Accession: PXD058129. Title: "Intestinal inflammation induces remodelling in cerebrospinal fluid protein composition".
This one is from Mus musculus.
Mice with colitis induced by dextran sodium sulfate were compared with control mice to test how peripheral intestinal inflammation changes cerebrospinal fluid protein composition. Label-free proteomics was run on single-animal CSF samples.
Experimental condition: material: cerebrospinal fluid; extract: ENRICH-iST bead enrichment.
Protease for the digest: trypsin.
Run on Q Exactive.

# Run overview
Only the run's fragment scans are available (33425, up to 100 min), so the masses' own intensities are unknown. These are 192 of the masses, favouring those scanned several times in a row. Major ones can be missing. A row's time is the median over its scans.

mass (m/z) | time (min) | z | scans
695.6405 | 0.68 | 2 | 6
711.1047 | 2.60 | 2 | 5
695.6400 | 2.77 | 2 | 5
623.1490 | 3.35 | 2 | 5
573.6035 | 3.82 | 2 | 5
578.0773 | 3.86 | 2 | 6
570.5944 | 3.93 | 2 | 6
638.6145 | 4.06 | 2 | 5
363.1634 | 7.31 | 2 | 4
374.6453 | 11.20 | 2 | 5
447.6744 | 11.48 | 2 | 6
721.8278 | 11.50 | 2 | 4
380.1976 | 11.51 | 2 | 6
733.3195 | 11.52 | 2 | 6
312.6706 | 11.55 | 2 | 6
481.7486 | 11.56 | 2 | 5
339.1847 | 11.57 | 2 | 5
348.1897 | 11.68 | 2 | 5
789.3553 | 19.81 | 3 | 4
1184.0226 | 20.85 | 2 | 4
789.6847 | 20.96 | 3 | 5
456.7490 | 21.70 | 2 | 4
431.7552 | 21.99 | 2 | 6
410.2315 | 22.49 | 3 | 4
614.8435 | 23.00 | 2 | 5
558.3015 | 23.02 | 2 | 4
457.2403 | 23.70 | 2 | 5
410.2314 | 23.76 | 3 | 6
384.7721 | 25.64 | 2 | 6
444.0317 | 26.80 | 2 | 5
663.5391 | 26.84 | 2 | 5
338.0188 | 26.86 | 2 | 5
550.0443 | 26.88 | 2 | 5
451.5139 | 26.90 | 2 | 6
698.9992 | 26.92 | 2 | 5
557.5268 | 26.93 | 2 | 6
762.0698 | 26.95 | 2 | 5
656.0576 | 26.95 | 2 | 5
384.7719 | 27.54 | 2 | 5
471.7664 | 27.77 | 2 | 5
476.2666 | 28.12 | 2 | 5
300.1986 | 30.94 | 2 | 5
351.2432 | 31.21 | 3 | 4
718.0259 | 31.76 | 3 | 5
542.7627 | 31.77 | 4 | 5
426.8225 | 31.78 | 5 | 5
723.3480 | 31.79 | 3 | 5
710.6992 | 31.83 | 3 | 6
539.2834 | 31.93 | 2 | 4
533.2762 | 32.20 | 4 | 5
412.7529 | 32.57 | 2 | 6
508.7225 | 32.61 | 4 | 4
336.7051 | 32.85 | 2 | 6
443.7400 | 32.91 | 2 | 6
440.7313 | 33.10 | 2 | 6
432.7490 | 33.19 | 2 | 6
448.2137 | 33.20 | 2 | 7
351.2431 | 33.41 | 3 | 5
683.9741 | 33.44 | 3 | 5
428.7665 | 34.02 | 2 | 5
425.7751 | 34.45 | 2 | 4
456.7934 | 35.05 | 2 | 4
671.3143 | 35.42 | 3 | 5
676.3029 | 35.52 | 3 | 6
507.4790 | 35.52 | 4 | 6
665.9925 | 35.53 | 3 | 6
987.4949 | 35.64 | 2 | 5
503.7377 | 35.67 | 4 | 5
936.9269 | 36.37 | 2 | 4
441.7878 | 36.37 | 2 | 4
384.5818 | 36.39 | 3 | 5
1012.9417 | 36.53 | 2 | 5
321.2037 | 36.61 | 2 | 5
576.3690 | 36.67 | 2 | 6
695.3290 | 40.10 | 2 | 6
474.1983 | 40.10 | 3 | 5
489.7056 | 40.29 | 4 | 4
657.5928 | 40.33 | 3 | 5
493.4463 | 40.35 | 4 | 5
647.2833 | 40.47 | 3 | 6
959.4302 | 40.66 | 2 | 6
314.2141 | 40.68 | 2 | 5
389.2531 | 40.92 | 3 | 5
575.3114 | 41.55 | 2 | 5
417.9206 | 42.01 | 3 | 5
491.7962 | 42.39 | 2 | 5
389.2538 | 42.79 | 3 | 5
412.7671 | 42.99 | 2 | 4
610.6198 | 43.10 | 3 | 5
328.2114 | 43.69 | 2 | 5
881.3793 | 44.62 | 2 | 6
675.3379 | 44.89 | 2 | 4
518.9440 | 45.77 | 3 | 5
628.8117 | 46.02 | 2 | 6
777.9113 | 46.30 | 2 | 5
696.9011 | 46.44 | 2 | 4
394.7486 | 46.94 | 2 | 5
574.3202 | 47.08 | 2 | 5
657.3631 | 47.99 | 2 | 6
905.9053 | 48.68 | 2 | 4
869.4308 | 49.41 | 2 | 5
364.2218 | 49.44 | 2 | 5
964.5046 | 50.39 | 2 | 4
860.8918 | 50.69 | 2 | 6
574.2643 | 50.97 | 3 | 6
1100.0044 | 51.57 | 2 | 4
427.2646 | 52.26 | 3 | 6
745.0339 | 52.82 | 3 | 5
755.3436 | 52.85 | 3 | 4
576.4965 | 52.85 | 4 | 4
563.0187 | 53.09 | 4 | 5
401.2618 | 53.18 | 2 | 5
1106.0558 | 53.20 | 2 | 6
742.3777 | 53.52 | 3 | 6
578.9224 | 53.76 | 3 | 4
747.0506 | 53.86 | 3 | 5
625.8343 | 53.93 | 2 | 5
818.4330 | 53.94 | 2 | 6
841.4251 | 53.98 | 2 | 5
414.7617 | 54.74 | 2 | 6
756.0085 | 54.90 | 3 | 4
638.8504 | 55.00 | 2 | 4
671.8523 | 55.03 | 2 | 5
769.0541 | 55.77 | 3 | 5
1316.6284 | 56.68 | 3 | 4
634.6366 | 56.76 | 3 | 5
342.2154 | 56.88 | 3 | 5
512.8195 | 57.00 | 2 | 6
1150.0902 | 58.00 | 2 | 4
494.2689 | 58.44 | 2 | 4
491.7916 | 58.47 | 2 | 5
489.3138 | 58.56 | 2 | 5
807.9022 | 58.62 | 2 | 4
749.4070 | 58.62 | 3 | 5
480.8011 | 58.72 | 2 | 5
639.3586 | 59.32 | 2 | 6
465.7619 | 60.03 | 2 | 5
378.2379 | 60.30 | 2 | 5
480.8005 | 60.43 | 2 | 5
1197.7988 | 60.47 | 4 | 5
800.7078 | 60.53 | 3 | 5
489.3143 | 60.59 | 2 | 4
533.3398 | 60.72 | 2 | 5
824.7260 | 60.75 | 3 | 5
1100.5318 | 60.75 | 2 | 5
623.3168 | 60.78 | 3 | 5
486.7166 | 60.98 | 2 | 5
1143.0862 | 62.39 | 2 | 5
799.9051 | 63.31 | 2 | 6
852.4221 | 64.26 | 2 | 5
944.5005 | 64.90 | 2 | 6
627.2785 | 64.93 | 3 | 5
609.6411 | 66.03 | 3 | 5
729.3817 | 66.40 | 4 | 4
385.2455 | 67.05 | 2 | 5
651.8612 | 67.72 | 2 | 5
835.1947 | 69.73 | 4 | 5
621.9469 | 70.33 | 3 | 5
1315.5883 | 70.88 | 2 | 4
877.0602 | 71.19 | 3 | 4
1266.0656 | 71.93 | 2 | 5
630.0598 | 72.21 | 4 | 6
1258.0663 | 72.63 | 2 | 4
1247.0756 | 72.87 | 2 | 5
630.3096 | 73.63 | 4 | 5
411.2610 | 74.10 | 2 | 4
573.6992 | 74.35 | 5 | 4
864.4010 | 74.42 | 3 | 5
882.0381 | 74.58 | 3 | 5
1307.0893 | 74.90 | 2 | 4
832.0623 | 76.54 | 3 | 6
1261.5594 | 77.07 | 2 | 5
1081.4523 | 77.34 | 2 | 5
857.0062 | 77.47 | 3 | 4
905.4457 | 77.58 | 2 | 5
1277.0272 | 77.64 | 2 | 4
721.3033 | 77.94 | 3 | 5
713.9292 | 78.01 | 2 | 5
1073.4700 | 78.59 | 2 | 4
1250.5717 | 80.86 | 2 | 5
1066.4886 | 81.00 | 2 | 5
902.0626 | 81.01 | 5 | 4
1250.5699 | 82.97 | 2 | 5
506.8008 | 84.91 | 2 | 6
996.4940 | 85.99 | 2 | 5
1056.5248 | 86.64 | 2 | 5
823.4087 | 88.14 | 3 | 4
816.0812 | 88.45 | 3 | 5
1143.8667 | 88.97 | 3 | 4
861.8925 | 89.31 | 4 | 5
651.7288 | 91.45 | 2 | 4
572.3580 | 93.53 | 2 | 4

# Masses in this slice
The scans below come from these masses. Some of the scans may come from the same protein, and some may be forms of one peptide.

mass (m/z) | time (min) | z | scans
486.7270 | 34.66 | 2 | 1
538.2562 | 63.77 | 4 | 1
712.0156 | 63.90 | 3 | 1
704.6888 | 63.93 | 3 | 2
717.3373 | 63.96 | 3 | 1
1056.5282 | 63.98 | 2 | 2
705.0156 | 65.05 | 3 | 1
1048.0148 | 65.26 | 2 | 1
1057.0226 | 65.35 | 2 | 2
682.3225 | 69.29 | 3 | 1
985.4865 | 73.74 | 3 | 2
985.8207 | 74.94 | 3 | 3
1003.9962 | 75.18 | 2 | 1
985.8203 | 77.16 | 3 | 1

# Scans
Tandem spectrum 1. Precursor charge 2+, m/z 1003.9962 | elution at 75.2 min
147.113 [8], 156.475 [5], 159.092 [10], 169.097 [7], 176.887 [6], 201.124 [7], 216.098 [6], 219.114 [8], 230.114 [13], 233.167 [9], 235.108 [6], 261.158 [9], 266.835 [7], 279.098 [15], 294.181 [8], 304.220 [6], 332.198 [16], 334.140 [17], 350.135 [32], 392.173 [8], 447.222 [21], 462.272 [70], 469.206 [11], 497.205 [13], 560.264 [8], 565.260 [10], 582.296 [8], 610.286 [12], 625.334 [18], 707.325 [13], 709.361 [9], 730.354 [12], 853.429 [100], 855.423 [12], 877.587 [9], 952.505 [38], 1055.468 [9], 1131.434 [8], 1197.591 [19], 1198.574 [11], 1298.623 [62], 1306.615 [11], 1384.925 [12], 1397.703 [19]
Shortlist:
  YDAFLVTNMVPMYPAFK [0.90]
Assignments: 147.11 [y(1)] | 169.10 [internal PA] | 201.12 [internal VT] | 216.10 [internal TN] | 219.11 [internal AF] | 233.17 [internal FL-CO] | 261.16 [internal FL] | 279.10 [b(2)] | 294.18 [y(2)] | 332.20 [internal AFL] | 334.14 [internal DAF] | 350.14 [b(3)] | 447.22 [internal DAFL] | 462.27 [y(4)] | 469.21 [a(4)] | 497.21 [b(4)] | 582.30 [a(5)] | 610.29 [b(5)] | 625.33 [y(5)] | 707.33 [internal PMYPAF] | 709.36 [b(6)] | 853.43 [y(7)] | 952.51 [y(8)] | 1197.59 [y(10)] | 1298.62 [y(11)] | 1397.70 [y(12)]

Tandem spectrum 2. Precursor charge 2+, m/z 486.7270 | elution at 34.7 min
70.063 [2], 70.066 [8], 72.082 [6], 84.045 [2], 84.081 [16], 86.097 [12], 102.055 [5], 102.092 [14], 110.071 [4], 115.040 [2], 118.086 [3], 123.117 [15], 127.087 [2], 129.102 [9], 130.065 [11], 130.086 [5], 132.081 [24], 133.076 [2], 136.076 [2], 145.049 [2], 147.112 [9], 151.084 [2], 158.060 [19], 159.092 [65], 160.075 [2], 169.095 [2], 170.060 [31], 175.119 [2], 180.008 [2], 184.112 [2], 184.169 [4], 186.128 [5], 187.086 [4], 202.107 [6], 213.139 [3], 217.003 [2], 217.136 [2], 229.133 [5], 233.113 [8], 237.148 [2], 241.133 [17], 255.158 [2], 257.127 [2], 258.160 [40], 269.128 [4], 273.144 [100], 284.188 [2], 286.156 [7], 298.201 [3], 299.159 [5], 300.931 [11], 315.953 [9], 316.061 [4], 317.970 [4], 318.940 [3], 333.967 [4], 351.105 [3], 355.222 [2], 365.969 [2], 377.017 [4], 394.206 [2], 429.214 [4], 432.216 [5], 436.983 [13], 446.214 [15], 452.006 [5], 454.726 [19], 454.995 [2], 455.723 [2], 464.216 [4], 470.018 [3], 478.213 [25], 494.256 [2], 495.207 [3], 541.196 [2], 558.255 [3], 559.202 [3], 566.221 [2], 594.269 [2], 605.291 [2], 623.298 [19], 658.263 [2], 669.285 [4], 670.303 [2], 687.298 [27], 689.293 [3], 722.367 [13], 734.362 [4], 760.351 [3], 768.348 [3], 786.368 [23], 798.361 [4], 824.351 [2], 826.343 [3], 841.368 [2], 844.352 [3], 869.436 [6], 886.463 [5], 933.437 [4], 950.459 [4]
Shortlist:
  WVEELM(ox)K, carrying a sodium ion in place of a proton (+21.982 Da) at an undetermined site [0.75]
  something else [0.25]
Assignments: 72.08 [imm V] | 84.05 [imm E-H2O] | 84.08 [imm K-NH3] | 86.10 [imm L/I] | 102.06 [imm E] | 129.10 [y(1)-H2O] | 130.09 [y(1)-NH3] | 147.11 [y(1)] | 159.09 [imm W] | 258.16 [a(2)] | 286.16 [b(2)] | 454.73 [p-CH4SO++] | 478.21 [p-NH3++] | 494.26 [y(4)-CH4SO] | 541.20 [internal EE(na)LM(ox)] | 558.26 [y(4)] | 566.22 [b(4)] | 623.30 [y(5)-CH4SO] | 669.29 [y(5)-H2O] | 687.30 [y(5)] | 722.37 [y(6)-CH4SO] | 786.37 [y(6)] | 826.34 [b(6)]

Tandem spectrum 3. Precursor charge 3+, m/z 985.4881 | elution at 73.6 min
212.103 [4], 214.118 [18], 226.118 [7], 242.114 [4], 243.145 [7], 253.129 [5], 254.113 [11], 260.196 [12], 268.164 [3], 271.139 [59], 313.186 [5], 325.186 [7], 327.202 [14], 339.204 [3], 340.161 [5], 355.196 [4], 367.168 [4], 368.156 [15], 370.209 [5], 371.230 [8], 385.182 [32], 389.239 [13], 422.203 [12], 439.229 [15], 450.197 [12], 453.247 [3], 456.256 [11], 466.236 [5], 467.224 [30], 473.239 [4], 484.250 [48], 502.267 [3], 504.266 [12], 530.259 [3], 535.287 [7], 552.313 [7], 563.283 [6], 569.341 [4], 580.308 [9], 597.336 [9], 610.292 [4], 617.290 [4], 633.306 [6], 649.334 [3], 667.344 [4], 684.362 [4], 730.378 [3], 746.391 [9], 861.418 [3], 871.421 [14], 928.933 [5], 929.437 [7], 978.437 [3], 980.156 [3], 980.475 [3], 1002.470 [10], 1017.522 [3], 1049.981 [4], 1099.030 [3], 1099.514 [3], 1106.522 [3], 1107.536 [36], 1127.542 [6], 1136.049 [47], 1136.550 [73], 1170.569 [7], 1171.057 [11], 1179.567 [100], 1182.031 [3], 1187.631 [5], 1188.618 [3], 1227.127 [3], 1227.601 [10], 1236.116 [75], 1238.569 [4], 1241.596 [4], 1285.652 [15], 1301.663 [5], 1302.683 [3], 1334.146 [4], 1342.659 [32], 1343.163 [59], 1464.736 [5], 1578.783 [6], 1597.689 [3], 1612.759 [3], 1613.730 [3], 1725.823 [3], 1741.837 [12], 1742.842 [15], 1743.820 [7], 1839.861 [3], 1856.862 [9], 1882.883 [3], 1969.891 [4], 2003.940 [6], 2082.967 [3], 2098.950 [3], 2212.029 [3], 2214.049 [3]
Shortlist:
  NGVNVISGPIFDYNYNGLRDIEDEIK [0.99]
Assignments: 214.12 [internal VN] | 242.11 [internal SGP] | 243.15 [a(3)] | 253.13 [b(3)-H2O] | 254.11 [b(3)-NH3] | 260.20 [y(2)] | 268.16 [internal GPI] | 271.14 [b(3)] | 313.19 [internal VNV] | 327.20 [internal NVI] | 355.20 [internal ISGP] | 367.17 [b(4)-H2O] | 368.16 [b(4)-NH3] | 370.21 [internal GVNV] | 371.23 [y(3)-H2O] | 385.18 [b(4)] | 389.24 [y(3)] | 422.20 [y(7)-H2O++] | 456.26 [a(5)] | 466.24 [b(5)-H2O] | 467.22 [b(5)-NH3] | 473.24 [internal PIFD] | 484.25 [b(5)] | 504.27 [y(4)] | 569.34 [a(6)] | 580.31 [b(6)-NH3] | 597.34 [b(6)] | 633.31 [y(5)] | 667.34 [b(7)-NH3] | 684.36 [b(7)] | 746.39 [y(6)] | 861.42 [y(7)] | 871.42 [y(14)++] | 928.93 [y(15)++] | 929.44 [y(15)++ isotope] | 1002.47 [y(16)++] | 1017.52 [y(8)] | 1099.03 [y(18)-NH3++] | 1107.54 [y(18)++] | 1127.54 [y(19)-NH3++] | 1136.05 [y(19)++] | 1136.55 [y(19)++ isotope] | 1170.57 [y(20)-H2O++] | 1171.06 [y(20)-NH3++] | 1179.57 [y(20)++] | 1187.63 [y(10)] | 1227.60 [y(21)-NH3++] | 1236.12 [y(21)++] | 1285.65 [y(22)++] | 1301.66 [y(11)] | 1334.15 [y(23)-NH3++] | 1342.66 [y(23)++] | 1343.16 [y(23)++ isotope] | 1464.74 [y(12)] | 1578.78 [y(13)] | 1741.84 [y(14)] | 1742.84 [y(14) isotope] | 1856.86 [y(15)] | 2003.94 [y(16)] | 2214.05 [y(18)]

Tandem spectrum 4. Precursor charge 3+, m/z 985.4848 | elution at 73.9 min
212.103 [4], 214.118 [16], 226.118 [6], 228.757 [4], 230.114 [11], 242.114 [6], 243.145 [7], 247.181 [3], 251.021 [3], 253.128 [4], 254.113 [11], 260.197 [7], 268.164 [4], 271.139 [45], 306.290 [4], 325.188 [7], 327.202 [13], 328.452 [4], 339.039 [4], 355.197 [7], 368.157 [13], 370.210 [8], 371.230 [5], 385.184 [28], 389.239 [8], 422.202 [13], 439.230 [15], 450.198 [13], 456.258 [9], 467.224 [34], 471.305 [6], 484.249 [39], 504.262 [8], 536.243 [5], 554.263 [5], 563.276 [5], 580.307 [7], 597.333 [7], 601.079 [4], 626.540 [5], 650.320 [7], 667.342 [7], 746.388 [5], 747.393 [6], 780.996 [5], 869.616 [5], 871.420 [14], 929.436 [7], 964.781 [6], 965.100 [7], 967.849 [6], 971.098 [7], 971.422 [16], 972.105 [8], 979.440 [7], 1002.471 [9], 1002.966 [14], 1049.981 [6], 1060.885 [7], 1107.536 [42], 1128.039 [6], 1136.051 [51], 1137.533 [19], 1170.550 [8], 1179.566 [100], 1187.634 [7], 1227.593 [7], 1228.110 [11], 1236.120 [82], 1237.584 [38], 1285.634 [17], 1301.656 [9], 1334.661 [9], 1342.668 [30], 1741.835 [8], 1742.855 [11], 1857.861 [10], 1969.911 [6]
Same precursor as scan 3 and at about the same time. Recurring here: that scan's y(14)++, y(16)++, y(18)++, y(19)++, y(20)++, y(21)++, y(22)++ and y(23)++.
Shortlist:
  NGVNVISGPIFDYNYNGLRDIEDEIK [0.99]
Assignments: 214.12 [internal VN] | 242.11 [internal SGP] | 243.15 [a(3)] | 253.13 [b(3)-H2O] | 254.11 [b(3)-NH3] | 260.20 [y(2)] | 268.16 [internal GPI] | 271.14 [b(3)] | 327.20 [internal NVI] | 355.20 [internal ISGP] | 368.16 [b(4)-NH3] | 370.21 [internal GVNV] | 371.23 [y(3)-H2O] | 385.18 [b(4)] | 389.24 [y(3)] | 422.20 [y(7)-H2O++] | 456.26 [a(5)] | 467.22 [b(5)-NH3] | 484.25 [b(5)] | 504.26 [y(4)] | 580.31 [b(6)-NH3] | 597.33 [b(6)] | 667.34 [b(7)-NH3] | 746.39 [y(6)] | 871.42 [y(14)++] | 1002.47 [y(16)++] | 1002.97 [y(16)++ isotope] | 1107.54 [y(18)++] | 1136.05 [y(19)++] | 1170.55 [y(20)-H2O++] | 1179.57 [y(20)++] | 1187.63 [y(10)] | 1227.59 [y(21)-NH3++] | 1236.12 [y(21)++] | 1285.63 [y(22)++] | 1301.66 [y(11)] | 1342.67 [y(23)++] | 1741.84 [y(14)]

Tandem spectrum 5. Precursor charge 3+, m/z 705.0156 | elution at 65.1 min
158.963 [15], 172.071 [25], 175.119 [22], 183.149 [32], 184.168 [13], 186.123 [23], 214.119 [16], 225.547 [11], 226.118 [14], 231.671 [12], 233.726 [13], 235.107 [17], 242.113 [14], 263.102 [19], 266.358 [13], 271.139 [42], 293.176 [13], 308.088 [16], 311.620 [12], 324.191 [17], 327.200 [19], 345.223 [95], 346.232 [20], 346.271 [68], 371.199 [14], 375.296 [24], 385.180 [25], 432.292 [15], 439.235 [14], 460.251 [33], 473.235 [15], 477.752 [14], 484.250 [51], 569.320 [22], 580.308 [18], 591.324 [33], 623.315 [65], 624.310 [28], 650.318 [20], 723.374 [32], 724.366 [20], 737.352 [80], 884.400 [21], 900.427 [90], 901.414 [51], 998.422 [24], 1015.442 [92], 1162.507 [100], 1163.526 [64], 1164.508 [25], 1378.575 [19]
Relative to scan 4, this peptide measures about 841.41 Da lighter. The peaks in common include that scan's b(3), b(4) and b(5). Shifted by that mass: that scan's y(11) to 460.25 (y(4) here), y(14) to 900.43 (y(7) here).
Shortlist:
  NGVNVISGPIFDYNYN(deam)GLR [0.99]
Assignments: 172.07 [b(2)] | 175.12 [y(1)] | 186.12 [internal VN-CO] | 214.12 [internal VN] | 235.11 [internal FD-CO] | 242.11 [internal SGP] | 263.10 [internal FD] | 271.14 [b(3)] | 327.20 [internal NVI] | 345.22 [y(3)] | 385.18 [b(4)] | 460.25 [y(4)] | 473.24 [internal PIFD] | 484.25 [b(5)] | 580.31 [b(6)-NH3] | 623.32 [y(5)] | 723.37 [b(8)-H2O] | 724.37 [b(8)-NH3] | 737.35 [y(6)] | 900.43 [y(7)] | 998.42 [y(8)-NH3] | 1015.44 [y(8)] | 1162.51 [y(9)]

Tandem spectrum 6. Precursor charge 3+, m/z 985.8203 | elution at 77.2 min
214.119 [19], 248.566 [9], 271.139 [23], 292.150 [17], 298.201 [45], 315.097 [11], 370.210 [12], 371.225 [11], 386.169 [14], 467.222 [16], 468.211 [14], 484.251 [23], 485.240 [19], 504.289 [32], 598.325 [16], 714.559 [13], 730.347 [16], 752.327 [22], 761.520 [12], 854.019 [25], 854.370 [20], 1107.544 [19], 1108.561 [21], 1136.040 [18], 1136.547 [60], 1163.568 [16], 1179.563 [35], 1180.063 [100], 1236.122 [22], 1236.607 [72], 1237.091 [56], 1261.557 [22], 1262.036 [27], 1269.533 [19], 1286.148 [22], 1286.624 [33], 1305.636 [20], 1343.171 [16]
Shortlist:
  NGVN(deam)VISGPIFDYNYNGLRDIEDEIK [0.40]
  NGVNVISGPIFDYNYN(deam)GLRDIEDEIK [0.10]
  N(deam)GVNVISGPIFDYNYNGLRDIEDEIK [0.05]
  something else [0.45]
The fragments leave the site open.
Assignments for the leading candidate: 271.14 [b(3)] | 371.23 [y(3)-H2O] | 386.17 [b(4)] | 467.22 [b(5)-H2O] | 468.21 [b(5)-NH3] | 485.24 [b(5)] | 598.33 [b(6)] | 1107.54 [y(18)++] | 1136.04 [y(19)++] | 1179.56 [y(20)++] | 1236.12 [y(21)++] | 1343.17 [y(23)++]

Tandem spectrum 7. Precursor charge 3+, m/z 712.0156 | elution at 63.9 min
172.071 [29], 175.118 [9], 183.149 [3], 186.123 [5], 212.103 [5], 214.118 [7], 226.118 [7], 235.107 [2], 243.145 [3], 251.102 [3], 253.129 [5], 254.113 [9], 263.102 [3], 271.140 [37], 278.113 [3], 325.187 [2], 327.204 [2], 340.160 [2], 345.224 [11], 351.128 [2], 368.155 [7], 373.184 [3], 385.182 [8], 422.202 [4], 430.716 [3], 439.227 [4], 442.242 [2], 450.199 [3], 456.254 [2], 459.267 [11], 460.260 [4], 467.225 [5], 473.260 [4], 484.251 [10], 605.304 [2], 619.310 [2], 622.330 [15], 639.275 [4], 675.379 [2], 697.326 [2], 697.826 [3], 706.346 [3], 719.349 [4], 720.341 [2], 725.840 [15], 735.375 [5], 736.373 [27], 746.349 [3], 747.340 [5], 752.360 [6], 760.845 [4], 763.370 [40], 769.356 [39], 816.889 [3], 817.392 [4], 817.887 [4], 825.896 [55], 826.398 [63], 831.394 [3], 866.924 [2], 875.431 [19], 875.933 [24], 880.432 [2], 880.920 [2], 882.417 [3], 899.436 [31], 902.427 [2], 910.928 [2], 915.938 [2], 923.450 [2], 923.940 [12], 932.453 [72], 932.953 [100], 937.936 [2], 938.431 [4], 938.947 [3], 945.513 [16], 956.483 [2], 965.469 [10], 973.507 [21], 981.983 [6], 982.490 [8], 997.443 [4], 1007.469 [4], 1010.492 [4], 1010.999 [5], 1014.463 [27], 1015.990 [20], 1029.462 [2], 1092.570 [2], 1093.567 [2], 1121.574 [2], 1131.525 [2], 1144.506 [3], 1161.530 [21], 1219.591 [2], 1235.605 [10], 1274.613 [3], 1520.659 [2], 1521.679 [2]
Shortlist: no peptide assigned

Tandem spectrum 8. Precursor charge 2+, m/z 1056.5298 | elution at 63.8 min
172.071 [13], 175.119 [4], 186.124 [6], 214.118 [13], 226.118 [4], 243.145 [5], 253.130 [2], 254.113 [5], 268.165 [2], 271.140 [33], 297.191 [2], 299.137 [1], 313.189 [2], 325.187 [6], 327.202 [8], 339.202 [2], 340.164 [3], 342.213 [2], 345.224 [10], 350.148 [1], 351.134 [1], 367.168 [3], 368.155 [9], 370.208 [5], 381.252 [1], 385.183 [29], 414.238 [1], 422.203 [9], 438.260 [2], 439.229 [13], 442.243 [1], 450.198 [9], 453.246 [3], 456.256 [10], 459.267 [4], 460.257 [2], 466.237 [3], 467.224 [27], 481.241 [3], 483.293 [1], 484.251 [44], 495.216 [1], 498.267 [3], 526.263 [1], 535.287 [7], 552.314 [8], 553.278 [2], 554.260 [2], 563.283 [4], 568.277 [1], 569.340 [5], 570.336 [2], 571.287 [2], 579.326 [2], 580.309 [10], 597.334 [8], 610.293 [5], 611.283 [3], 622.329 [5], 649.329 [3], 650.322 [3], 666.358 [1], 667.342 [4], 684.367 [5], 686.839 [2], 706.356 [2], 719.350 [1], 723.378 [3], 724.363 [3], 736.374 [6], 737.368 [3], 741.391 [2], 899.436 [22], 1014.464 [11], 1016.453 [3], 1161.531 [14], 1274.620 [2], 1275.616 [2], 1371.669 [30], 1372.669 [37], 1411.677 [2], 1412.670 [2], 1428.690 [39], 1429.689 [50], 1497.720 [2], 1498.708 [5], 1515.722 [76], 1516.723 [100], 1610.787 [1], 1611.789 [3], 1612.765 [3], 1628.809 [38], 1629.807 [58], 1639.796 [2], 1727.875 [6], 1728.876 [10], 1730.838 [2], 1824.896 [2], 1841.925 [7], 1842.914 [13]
Relative to scan 5, this peptide measures about 0.98 Da lighter. The peaks in common include scan 5's b(2), b(3), b(4), b(5), y(1) and y(3). Moved by the same mass: that scan's y(4) to 459.27, y(5) to 622.33, y(6) to 736.37, y(7) to 899.44, y(8) to 1014.46.
Shortlist:
  NGVNVISGPIFDYNYNGLR [0.99]
Assignments: 172.07 [b(2)] | 175.12 [y(1)] | 186.12 [internal VN-CO] | 214.12 [internal VN] | 243.15 [a(3)] | 253.13 [b(3)-H2O] | 254.11 [b(3)-NH3] | 268.17 [internal GPI] | 271.14 [b(3)] | 313.19 [internal VNV] | 327.20 [internal NVI] | 345.22 [y(3)] | 368.16 [b(4)-NH3] | 370.21 [internal GVNV] | 385.18 [b(4)] | 414.24 [internal NVIS] | 442.24 [y(4)-NH3] | 456.26 [a(5)] | 459.27 [y(4)] | 466.24 [b(5)-H2O] | 467.22 [b(5)-NH3] | 484.25 [b(5)] | 569.34 [a(6)] | 579.33 [b(6)-H2O] | 580.31 [b(6)-NH3] | 597.33 [b(6)] | 622.33 [y(5)] | 666.36 [b(7)-H2O] | 667.34 [b(7)-NH3] | 684.37 [b(7)] | 719.35 [y(6)-NH3] | 723.38 [b(8)-H2O] | 724.36 [b(8)-NH3] | 736.37 [y(6)] | 741.39 [b(8)] | 899.44 [y(7)] | 1014.46 [y(8)] | 1161.53 [y(9)] | 1274.62 [y(10)] | 1275.62 [y(10) isotope] | 1371.67 [y(11)] | 1372.67 [y(11) isotope] | 1428.69 [y(12)] | 1429.69 [y(12) isotope] | 1497.72 [y(13)-H2O] | 1498.71 [y(13)-NH3] | 1515.72 [y(13)] | 1516.72 [y(13) isotope] | 1610.79 [y(14)-H2O] | 1611.79 [y(14)-NH3] | 1628.81 [y(14)] | 1629.81 [y(14) isotope] | 1727.88 [y(15)] | 1728.88 [y(15) isotope] | 1824.90 [y(16)-NH3] | 1841.93 [y(16)] | 1842.91 [y(16) isotope]

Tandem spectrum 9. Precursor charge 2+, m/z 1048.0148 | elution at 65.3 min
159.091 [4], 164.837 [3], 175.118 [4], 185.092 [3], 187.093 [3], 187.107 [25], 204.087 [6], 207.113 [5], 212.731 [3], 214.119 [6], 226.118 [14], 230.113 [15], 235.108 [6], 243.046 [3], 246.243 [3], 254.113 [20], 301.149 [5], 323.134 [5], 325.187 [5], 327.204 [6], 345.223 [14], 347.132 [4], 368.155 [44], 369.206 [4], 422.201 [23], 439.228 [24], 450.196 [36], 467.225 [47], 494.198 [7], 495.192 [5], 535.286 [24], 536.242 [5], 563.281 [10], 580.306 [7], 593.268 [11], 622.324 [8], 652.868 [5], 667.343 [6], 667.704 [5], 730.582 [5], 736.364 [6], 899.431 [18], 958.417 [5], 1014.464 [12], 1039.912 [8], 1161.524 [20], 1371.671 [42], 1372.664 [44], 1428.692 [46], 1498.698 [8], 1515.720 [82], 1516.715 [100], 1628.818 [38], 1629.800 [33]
Compared with scan 8, the neutral mass is about 17.03 Da lighter. Shared peaks include that scan's y(6), y(7), y(8), y(9), y(11), y(12), y(13) and y(14). Shifted by that mass: scan 8's b(3) to 254.11, b(4) to 368.16, b(5) to 467.23, b(6) to 580.31, b(7) to 667.34.
Shortlist:
  N(-nh3)GVNVISGPIFDYNYNGLR [0.65]
  something else [0.35]
Assignments: 175.12 [y(1)] | 214.12 [internal VN] | 226.12 [a(3)] | 254.11 [b(3)] | 327.20 [internal NVI] | 345.22 [y(3)] | 368.16 [b(4)] | 439.23 [a(5)] | 450.20 [b(5)-NH3] | 467.23 [b(5)] | 563.28 [b(6)-NH3] | 580.31 [b(6)] | 622.32 [y(5)] | 667.34 [b(7)] | 736.36 [y(6)] | 899.43 [y(7)] | 1014.46 [y(8)] | 1161.52 [y(9)] | 1371.67 [y(11)] | 1372.66 [y(11) isotope] | 1428.69 [y(12)] | 1498.70 [y(13)-NH3] | 1515.72 [y(13)] | 1516.72 [y(13) isotope] | 1628.82 [y(14)]

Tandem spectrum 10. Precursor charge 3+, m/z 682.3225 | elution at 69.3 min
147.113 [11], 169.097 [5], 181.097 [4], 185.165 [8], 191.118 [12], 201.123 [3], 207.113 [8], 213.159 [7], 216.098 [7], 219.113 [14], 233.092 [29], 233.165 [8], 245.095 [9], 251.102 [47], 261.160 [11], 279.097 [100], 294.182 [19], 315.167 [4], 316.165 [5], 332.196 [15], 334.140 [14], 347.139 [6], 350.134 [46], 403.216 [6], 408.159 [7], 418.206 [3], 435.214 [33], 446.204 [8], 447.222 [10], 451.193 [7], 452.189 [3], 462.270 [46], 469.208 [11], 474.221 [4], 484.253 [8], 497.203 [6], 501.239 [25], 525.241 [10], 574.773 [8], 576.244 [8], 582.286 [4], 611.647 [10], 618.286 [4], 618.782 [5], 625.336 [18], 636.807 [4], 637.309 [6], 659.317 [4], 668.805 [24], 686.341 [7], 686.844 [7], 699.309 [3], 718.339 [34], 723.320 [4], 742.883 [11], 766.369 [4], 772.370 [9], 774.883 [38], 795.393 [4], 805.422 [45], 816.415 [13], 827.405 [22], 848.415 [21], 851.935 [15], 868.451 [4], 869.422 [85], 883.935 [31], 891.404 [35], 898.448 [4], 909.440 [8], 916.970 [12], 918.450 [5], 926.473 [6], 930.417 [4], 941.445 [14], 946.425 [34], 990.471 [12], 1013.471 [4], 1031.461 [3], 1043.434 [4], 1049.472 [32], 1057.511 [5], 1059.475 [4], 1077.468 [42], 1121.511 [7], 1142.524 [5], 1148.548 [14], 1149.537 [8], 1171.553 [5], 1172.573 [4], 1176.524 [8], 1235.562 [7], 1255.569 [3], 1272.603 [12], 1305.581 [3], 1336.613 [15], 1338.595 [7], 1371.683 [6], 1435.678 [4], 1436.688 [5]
Shortlist: unknown

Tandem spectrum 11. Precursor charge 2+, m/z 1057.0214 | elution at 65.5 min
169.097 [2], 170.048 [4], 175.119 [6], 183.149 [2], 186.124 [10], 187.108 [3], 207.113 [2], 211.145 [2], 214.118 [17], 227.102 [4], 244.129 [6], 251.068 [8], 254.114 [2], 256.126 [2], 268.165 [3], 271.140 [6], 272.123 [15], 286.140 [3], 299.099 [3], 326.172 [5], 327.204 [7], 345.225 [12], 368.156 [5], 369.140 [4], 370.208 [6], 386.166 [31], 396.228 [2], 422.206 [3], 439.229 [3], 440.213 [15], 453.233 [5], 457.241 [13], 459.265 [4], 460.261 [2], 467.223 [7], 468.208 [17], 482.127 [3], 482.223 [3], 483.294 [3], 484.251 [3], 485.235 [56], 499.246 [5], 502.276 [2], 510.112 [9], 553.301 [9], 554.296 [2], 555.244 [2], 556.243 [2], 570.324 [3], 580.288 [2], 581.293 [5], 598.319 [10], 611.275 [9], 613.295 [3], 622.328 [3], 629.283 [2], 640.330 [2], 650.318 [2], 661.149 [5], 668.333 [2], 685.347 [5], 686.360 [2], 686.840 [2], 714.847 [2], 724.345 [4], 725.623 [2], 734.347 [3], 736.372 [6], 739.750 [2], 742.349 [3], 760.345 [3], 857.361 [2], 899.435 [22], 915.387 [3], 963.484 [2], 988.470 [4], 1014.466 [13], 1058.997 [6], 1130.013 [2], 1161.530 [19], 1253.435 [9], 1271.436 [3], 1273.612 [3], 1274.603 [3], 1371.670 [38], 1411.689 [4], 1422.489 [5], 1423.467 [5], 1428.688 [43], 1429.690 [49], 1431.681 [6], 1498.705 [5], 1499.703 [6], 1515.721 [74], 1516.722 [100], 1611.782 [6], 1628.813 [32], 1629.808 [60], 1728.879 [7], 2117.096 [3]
Compared with scan 8, this peptide measures about 0.98 Da heavier. Recurring here: that scan's y(7), y(8), y(9), y(10), y(11), y(12), y(13) and y(14). Moved by the same mass: scan 8's b(3) to 272.12, b(4) to 386.17, b(5) to 485.24, b(6) to 598.32, b(7) to 685.35.
Shortlist:
  N(deam)GVNVISGPIFDYNYNGLR [0.70]
  NGVN(deam)VISGPIFDYNYNGLR [0.20]
The fragments leave the site open.
Assignments for the leading candidate: 175.12 [y(1)] | 183.15 [internal PI-CO] | 186.12 [internal VN-CO] | 211.15 [internal PI] | 214.12 [internal VN] | 244.13 [a(3)] | 254.11 [b(3)-H2O] | 268.17 [internal GPI] | 271.14 [internal GVN] | 272.12 [b(3)] | 327.20 [internal NVI] | 345.23 [y(3)] | 368.16 [b(4)-H2O] | 369.14 [b(4)-NH3] | 370.21 [internal GVNV] | 386.17 [b(4)] | 457.24 [a(5)] | 459.27 [y(4)] | 467.22 [b(5)-H2O] | 468.21 [b(5)-NH3] | 485.24 [b(5)] | 570.32 [a(6)] | 581.29 [b(6)-NH3] | 598.32 [b(6)] | 622.33 [y(5)] | 685.35 [b(7)] | 714.85 [y(12)++] | 736.37 [y(6)] | 899.44 [y(7)] | 1014.47 [y(8)] | 1161.53 [y(9)] | 1274.60 [y(10)] | 1371.67 [y(11)] | 1428.69 [y(12)] | 1429.69 [y(12) isotope] | 1498.71 [y(13)-NH3] | 1499.70 [y(13)-NH3 isotope] | 1515.72 [y(13)] | 1516.72 [y(13) isotope] | 1611.78 [y(14)-NH3] | 1628.81 [y(14)] | 1629.81 [y(14) isotope]

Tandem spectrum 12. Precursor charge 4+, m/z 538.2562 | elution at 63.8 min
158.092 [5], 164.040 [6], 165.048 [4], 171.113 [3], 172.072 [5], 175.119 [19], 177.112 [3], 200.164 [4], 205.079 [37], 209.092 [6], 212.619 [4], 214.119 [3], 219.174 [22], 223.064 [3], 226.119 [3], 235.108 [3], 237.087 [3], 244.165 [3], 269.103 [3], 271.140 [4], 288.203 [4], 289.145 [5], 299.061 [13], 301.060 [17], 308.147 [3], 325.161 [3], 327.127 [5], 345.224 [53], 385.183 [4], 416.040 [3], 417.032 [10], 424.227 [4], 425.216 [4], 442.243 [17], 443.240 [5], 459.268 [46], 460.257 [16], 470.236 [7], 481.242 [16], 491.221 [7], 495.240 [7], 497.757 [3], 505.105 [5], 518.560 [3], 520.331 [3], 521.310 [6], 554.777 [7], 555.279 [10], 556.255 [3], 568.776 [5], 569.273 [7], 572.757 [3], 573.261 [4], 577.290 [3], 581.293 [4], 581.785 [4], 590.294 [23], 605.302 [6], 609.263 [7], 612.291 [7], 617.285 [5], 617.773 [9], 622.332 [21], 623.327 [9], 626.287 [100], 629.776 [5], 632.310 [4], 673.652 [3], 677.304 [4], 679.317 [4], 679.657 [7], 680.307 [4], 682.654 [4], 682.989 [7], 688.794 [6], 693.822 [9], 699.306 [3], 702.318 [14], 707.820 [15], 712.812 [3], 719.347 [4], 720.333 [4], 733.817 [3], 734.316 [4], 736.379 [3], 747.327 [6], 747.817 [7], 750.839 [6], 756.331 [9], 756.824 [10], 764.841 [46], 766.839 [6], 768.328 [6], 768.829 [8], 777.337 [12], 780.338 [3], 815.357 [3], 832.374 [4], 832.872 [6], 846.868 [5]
Compared with scan 8, this peptide measures about 37.95 Da heavier. Recurring here: scan 8's b(2), b(3), b(4), y(1), y(3), y(4), y(5) and y(6).
Shortlist:
  NGVNVISGPIFDYNYNGLR + a potassium ion in place of a proton (+37.956 Da) (site open) [0.90]
Assignments: 158.09 [y(1)-NH3] | 172.07 [b(2)] | 175.12 [y(1)] | 271.14 [b(3)] | 288.20 [y(2)] | 345.22 [y(3)] | 385.18 [b(4)] | 442.24 [y(4)-NH3] | 459.27 [y(4)] | 605.30 [y(5)-NH3] | 622.33 [y(5)] | 719.35 [y(6)-NH3] | 736.38 [y(6)] | 768.83 [y(13)-NH3++] | 777.34 [y(13)++]

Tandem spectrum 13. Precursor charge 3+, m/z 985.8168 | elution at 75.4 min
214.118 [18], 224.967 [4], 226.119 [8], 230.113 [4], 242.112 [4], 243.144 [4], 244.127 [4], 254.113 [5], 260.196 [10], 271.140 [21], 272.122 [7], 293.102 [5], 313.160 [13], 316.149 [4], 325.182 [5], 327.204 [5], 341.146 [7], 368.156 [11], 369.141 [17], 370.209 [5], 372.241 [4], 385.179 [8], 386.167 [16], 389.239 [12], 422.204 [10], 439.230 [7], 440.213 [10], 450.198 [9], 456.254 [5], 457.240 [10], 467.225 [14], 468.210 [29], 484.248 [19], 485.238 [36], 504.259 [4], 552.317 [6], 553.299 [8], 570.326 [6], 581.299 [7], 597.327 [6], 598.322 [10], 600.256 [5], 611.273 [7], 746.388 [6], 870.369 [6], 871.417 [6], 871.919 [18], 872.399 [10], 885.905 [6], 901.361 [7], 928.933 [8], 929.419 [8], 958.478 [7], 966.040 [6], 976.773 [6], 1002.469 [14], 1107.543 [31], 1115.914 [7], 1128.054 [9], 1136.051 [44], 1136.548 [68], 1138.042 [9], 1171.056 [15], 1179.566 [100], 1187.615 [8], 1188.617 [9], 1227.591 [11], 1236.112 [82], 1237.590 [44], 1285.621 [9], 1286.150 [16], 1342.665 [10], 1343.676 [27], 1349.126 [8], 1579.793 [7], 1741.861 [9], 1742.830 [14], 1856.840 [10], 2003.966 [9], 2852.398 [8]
Compared with scan 3, the neutral mass is about 0.99 Da heavier. Shared peaks include scan 3's y(15)++, y(16), y(16)++, y(18)++, y(19)++, y(20)++, y(21)++ and y(23)++. Shifted by that mass: scan 3's b(3) to 272.12, b(4) to 386.17, b(5) to 485.24, b(6) to 598.32.
Shortlist:
  N(deam)GVNVISGPIFDYNYNGLRDIEDEIK [0.80]
  NGVN(deam)VISGPIFDYNYNGLRDIEDEIK [0.15]
The fragments leave the site open.
Assignments for the leading candidate: 214.12 [internal VN] | 242.11 [internal SGP] | 244.13 [a(3)] | 254.11 [b(3)-H2O] | 260.20 [y(2)] | 271.14 [internal GVN] | 272.12 [b(3)] | 327.20 [internal NVI] | 368.16 [b(4)-H2O] | 369.14 [b(4)-NH3] | 370.21 [internal GVNV] | 386.17 [b(4)] | 389.24 [y(3)] | 422.20 [y(7)-H2O++] | 457.24 [a(5)] | 467.23 [b(5)-H2O] | 468.21 [b(5)-NH3] | 485.24 [b(5)] | 504.26 [y(4)] | 570.33 [a(6)] | 581.30 [b(6)-NH3] | 598.32 [b(6)] | 746.39 [y(6)] | 871.42 [y(14)++] | 928.93 [y(15)++] | 1002.47 [y(16)++] | 1107.54 [y(18)++] | 1136.05 [y(19)++] | 1136.55 [y(19)++ isotope] | 1171.06 [y(20)-NH3++] | 1179.57 [y(20)++] | 1187.62 [y(10)] | 1188.62 [y(10) isotope] | 1227.59 [y(21)-NH3++] | 1236.11 [y(21)++] | 1285.62 [y(22)++] | 1342.67 [y(23)++] | 1741.86 [y(14)] | 1856.84 [y(15)] | 2003.97 [y(16)]

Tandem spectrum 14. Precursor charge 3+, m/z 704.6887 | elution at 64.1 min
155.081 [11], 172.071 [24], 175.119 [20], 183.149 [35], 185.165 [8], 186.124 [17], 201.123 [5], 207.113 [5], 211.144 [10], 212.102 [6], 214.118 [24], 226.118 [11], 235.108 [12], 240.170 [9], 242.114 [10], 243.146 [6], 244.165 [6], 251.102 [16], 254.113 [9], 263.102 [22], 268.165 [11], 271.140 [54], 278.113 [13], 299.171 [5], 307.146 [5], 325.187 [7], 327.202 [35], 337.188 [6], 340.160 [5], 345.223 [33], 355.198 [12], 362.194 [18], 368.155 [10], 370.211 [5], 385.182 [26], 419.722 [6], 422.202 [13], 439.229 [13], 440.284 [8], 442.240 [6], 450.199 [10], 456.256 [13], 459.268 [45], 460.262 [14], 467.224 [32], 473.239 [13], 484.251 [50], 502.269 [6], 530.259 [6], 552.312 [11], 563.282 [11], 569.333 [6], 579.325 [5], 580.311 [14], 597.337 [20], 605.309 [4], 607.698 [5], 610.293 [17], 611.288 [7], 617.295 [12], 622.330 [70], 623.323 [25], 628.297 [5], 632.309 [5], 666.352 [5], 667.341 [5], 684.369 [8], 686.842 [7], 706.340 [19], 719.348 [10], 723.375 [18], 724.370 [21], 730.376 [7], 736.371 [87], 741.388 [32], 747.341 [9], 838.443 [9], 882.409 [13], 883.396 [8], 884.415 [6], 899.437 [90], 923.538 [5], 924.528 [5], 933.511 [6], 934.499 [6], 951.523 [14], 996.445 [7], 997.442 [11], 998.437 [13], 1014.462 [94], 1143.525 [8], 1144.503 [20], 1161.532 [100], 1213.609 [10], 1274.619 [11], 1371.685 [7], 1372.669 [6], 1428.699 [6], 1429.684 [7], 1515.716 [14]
The same neutral mass as scan 8, at another charge and at about the same time. The peaks in common include that scan's y(6), y(7), y(8), y(9), y(10), y(11), y(12) and y(13).
Shortlist:
  NGVNVISGPIFDYNYNGLR [0.99]
Assignments: 155.08 [internal GP] | 172.07 [b(2)] | 175.12 [y(1)] | 183.15 [internal PI-CO] | 186.12 [internal VN-CO] | 201.12 [internal IS] | 211.14 [internal PI] | 214.12 [internal VN] | 235.11 [internal FD-CO] | 242.11 [internal SGP] | 243.15 [a(3)] | 254.11 [b(3)-NH3] | 263.10 [internal FD] | 268.17 [internal GPI] | 271.14 [b(3)] | 278.11 [internal YN] | 327.20 [internal NVI] | 345.22 [y(3)] | 355.20 [internal ISGP] | 368.16 [b(4)-NH3] | 370.21 [internal GVNV] | 385.18 [b(4)] | 442.24 [y(4)-NH3] | 456.26 [a(5)] | 459.27 [y(4)] | 467.22 [b(5)-NH3] | 473.24 [internal PIFD] | 484.25 [b(5)] | 579.33 [b(6)-H2O] | 580.31 [b(6)-NH3] | 597.34 [b(6)] | 605.31 [y(5)-NH3] | 622.33 [y(5)] | 666.35 [b(7)-H2O] | 667.34 [b(7)-NH3] | 684.37 [b(7)] | 706.34 [y(12)-NH3++] | 719.35 [y(6)-NH3] | 723.38 [b(8)-H2O] | 724.37 [b(8)-NH3] | 736.37 [y(6)] | 741.39 [b(8)] | 838.44 [b(9)] | 882.41 [y(7)-NH3] | 899.44 [y(7)] | 933.51 [b(10)-H2O] | 934.50 [b(10)-NH3] | 951.52 [b(10)] | 996.45 [y(8)-H2O] | 997.44 [y(8)-NH3] | 998.44 [y(8)-NH3 isotope] | 1014.46 [y(8)] | 1143.53 [y(9)-H2O] | 1144.50 [y(9)-NH3] | 1161.53 [y(9)] | 1213.61 [b(12)] | 1274.62 [y(10)] | 1371.69 [y(11)] | 1428.70 [y(12)] | 1515.72 [y(13)]

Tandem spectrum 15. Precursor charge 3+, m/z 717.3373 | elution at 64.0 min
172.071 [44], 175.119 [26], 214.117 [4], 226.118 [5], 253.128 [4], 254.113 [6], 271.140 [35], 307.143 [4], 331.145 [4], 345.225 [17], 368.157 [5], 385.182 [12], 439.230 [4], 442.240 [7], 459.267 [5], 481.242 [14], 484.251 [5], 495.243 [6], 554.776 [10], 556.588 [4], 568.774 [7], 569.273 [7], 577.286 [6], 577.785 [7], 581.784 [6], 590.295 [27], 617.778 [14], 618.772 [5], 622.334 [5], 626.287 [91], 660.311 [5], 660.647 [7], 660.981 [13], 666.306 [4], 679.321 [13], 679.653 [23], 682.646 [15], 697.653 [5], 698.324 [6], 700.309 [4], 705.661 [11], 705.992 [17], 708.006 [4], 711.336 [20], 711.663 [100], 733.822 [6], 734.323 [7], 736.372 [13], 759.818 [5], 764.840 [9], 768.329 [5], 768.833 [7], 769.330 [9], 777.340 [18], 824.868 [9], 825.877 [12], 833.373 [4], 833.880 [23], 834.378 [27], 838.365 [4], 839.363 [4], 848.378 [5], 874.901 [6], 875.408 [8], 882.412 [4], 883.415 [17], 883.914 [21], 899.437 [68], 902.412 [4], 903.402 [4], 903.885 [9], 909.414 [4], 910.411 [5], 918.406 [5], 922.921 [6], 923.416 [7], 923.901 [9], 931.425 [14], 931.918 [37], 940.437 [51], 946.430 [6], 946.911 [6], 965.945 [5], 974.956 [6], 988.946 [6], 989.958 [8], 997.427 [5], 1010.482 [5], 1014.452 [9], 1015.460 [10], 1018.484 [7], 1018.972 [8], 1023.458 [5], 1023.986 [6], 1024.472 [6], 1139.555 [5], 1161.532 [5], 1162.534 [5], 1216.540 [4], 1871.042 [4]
Shortlist: no reliable match

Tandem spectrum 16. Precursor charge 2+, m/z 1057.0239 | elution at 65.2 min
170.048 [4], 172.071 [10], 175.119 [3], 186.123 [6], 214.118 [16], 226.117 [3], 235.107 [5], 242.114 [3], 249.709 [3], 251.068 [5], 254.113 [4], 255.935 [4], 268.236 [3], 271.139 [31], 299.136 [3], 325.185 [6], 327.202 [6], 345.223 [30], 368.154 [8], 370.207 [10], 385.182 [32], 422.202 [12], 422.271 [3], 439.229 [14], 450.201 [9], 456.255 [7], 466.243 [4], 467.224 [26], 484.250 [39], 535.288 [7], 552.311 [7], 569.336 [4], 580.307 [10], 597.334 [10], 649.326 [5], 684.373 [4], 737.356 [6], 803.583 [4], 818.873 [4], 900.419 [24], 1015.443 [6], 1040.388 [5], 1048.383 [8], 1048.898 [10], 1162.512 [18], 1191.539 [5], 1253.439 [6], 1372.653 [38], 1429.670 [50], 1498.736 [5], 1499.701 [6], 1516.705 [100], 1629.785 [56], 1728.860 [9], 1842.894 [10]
Same neutral mass as scan 5, at another charge and at about the same time. The peaks in common include that scan's b(4), b(5), y(1), y(3), y(6), y(7), y(8) and y(9).
Shortlist:
  NGVNVISGPIFDYNYN(deam)GLR [0.95]
  NGVNVISGPIFDYN(deam)YNGLR [0.05]
The fragments leave the site open.
Assignments for the leading candidate: 172.07 [b(2)] | 175.12 [y(1)] | 186.12 [internal VN-CO] | 214.12 [internal VN] | 242.11 [internal SGP] | 254.11 [b(3)-NH3] | 271.14 [b(3)] | 327.20 [internal NVI] | 345.22 [y(3)] | 368.15 [b(4)-NH3] | 370.21 [internal GVNV] | 385.18 [b(4)] | 456.26 [a(5)] | 466.24 [b(5)-H2O] | 467.22 [b(5)-NH3] | 484.25 [b(5)] | 569.34 [a(6)] | 580.31 [b(6)-NH3] | 597.33 [b(6)] | 684.37 [b(7)] | 737.36 [y(6)] | 900.42 [y(7)] | 1015.44 [y(8)] | 1162.51 [y(9)] | 1372.65 [y(11)] | 1429.67 [y(12)] | 1516.71 [y(13)] | 1629.79 [y(14)] | 1728.86 [y(15)] | 1842.89 [y(16)]

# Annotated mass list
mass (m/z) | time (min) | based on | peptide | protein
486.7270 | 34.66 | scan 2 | WVEELM(ox)K with a sodium ion in place of a proton (+21.982 Da) (unlocalised) (uncertain) | Enpp2, if the peptide is right
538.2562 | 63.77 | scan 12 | NGVNVISGPIFDYNYNGLR with a potassium ion in place of a proton (+37.956 Da); the site is not settled | Enpp2
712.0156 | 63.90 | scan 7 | not assigned | -
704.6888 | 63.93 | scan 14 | NGVNVISGPIFDYNYNGLR | Enpp2
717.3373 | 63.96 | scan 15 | not assigned | -
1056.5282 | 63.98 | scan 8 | NGVNVISGPIFDYNYNGLR | Enpp2
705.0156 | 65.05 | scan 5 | NGVNVISGPIFDYNYN(deam)GLR | Enpp2
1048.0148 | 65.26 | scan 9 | N(-nh3)GVNVISGPIFDYNYNGLR (uncertain) | Enpp2, if the peptide is right
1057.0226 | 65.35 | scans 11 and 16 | NGVNVISGPIFDYNYN(deam)GLR (site uncertain) | Enpp2
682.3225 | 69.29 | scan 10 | not assigned | -
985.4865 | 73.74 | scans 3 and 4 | NGVNVISGPIFDYNYNGLRDIEDEIK | Enpp2
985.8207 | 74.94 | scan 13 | N(deam)GVNVISGPIFDYNYNGLRDIEDEIK (site uncertain) | Enpp2
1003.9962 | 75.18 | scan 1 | YDAFLVTNMVPMYPAFK | Enpp2
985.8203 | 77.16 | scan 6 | NGVN(deam)VISGPIFDYNYNGLRDIEDEIK (only a guess) | Enpp2, if the peptide is right

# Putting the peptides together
- Scans 1, 3, 4, 5, 8, 11, 12, 13, 14 and 16: 3 peptides of Autotaxin (Enpp2, Q9R1E6). These scans cover residues 693-709 and 728-753 of its 862 residues. Scans 2, 6 and 9 may belong here too.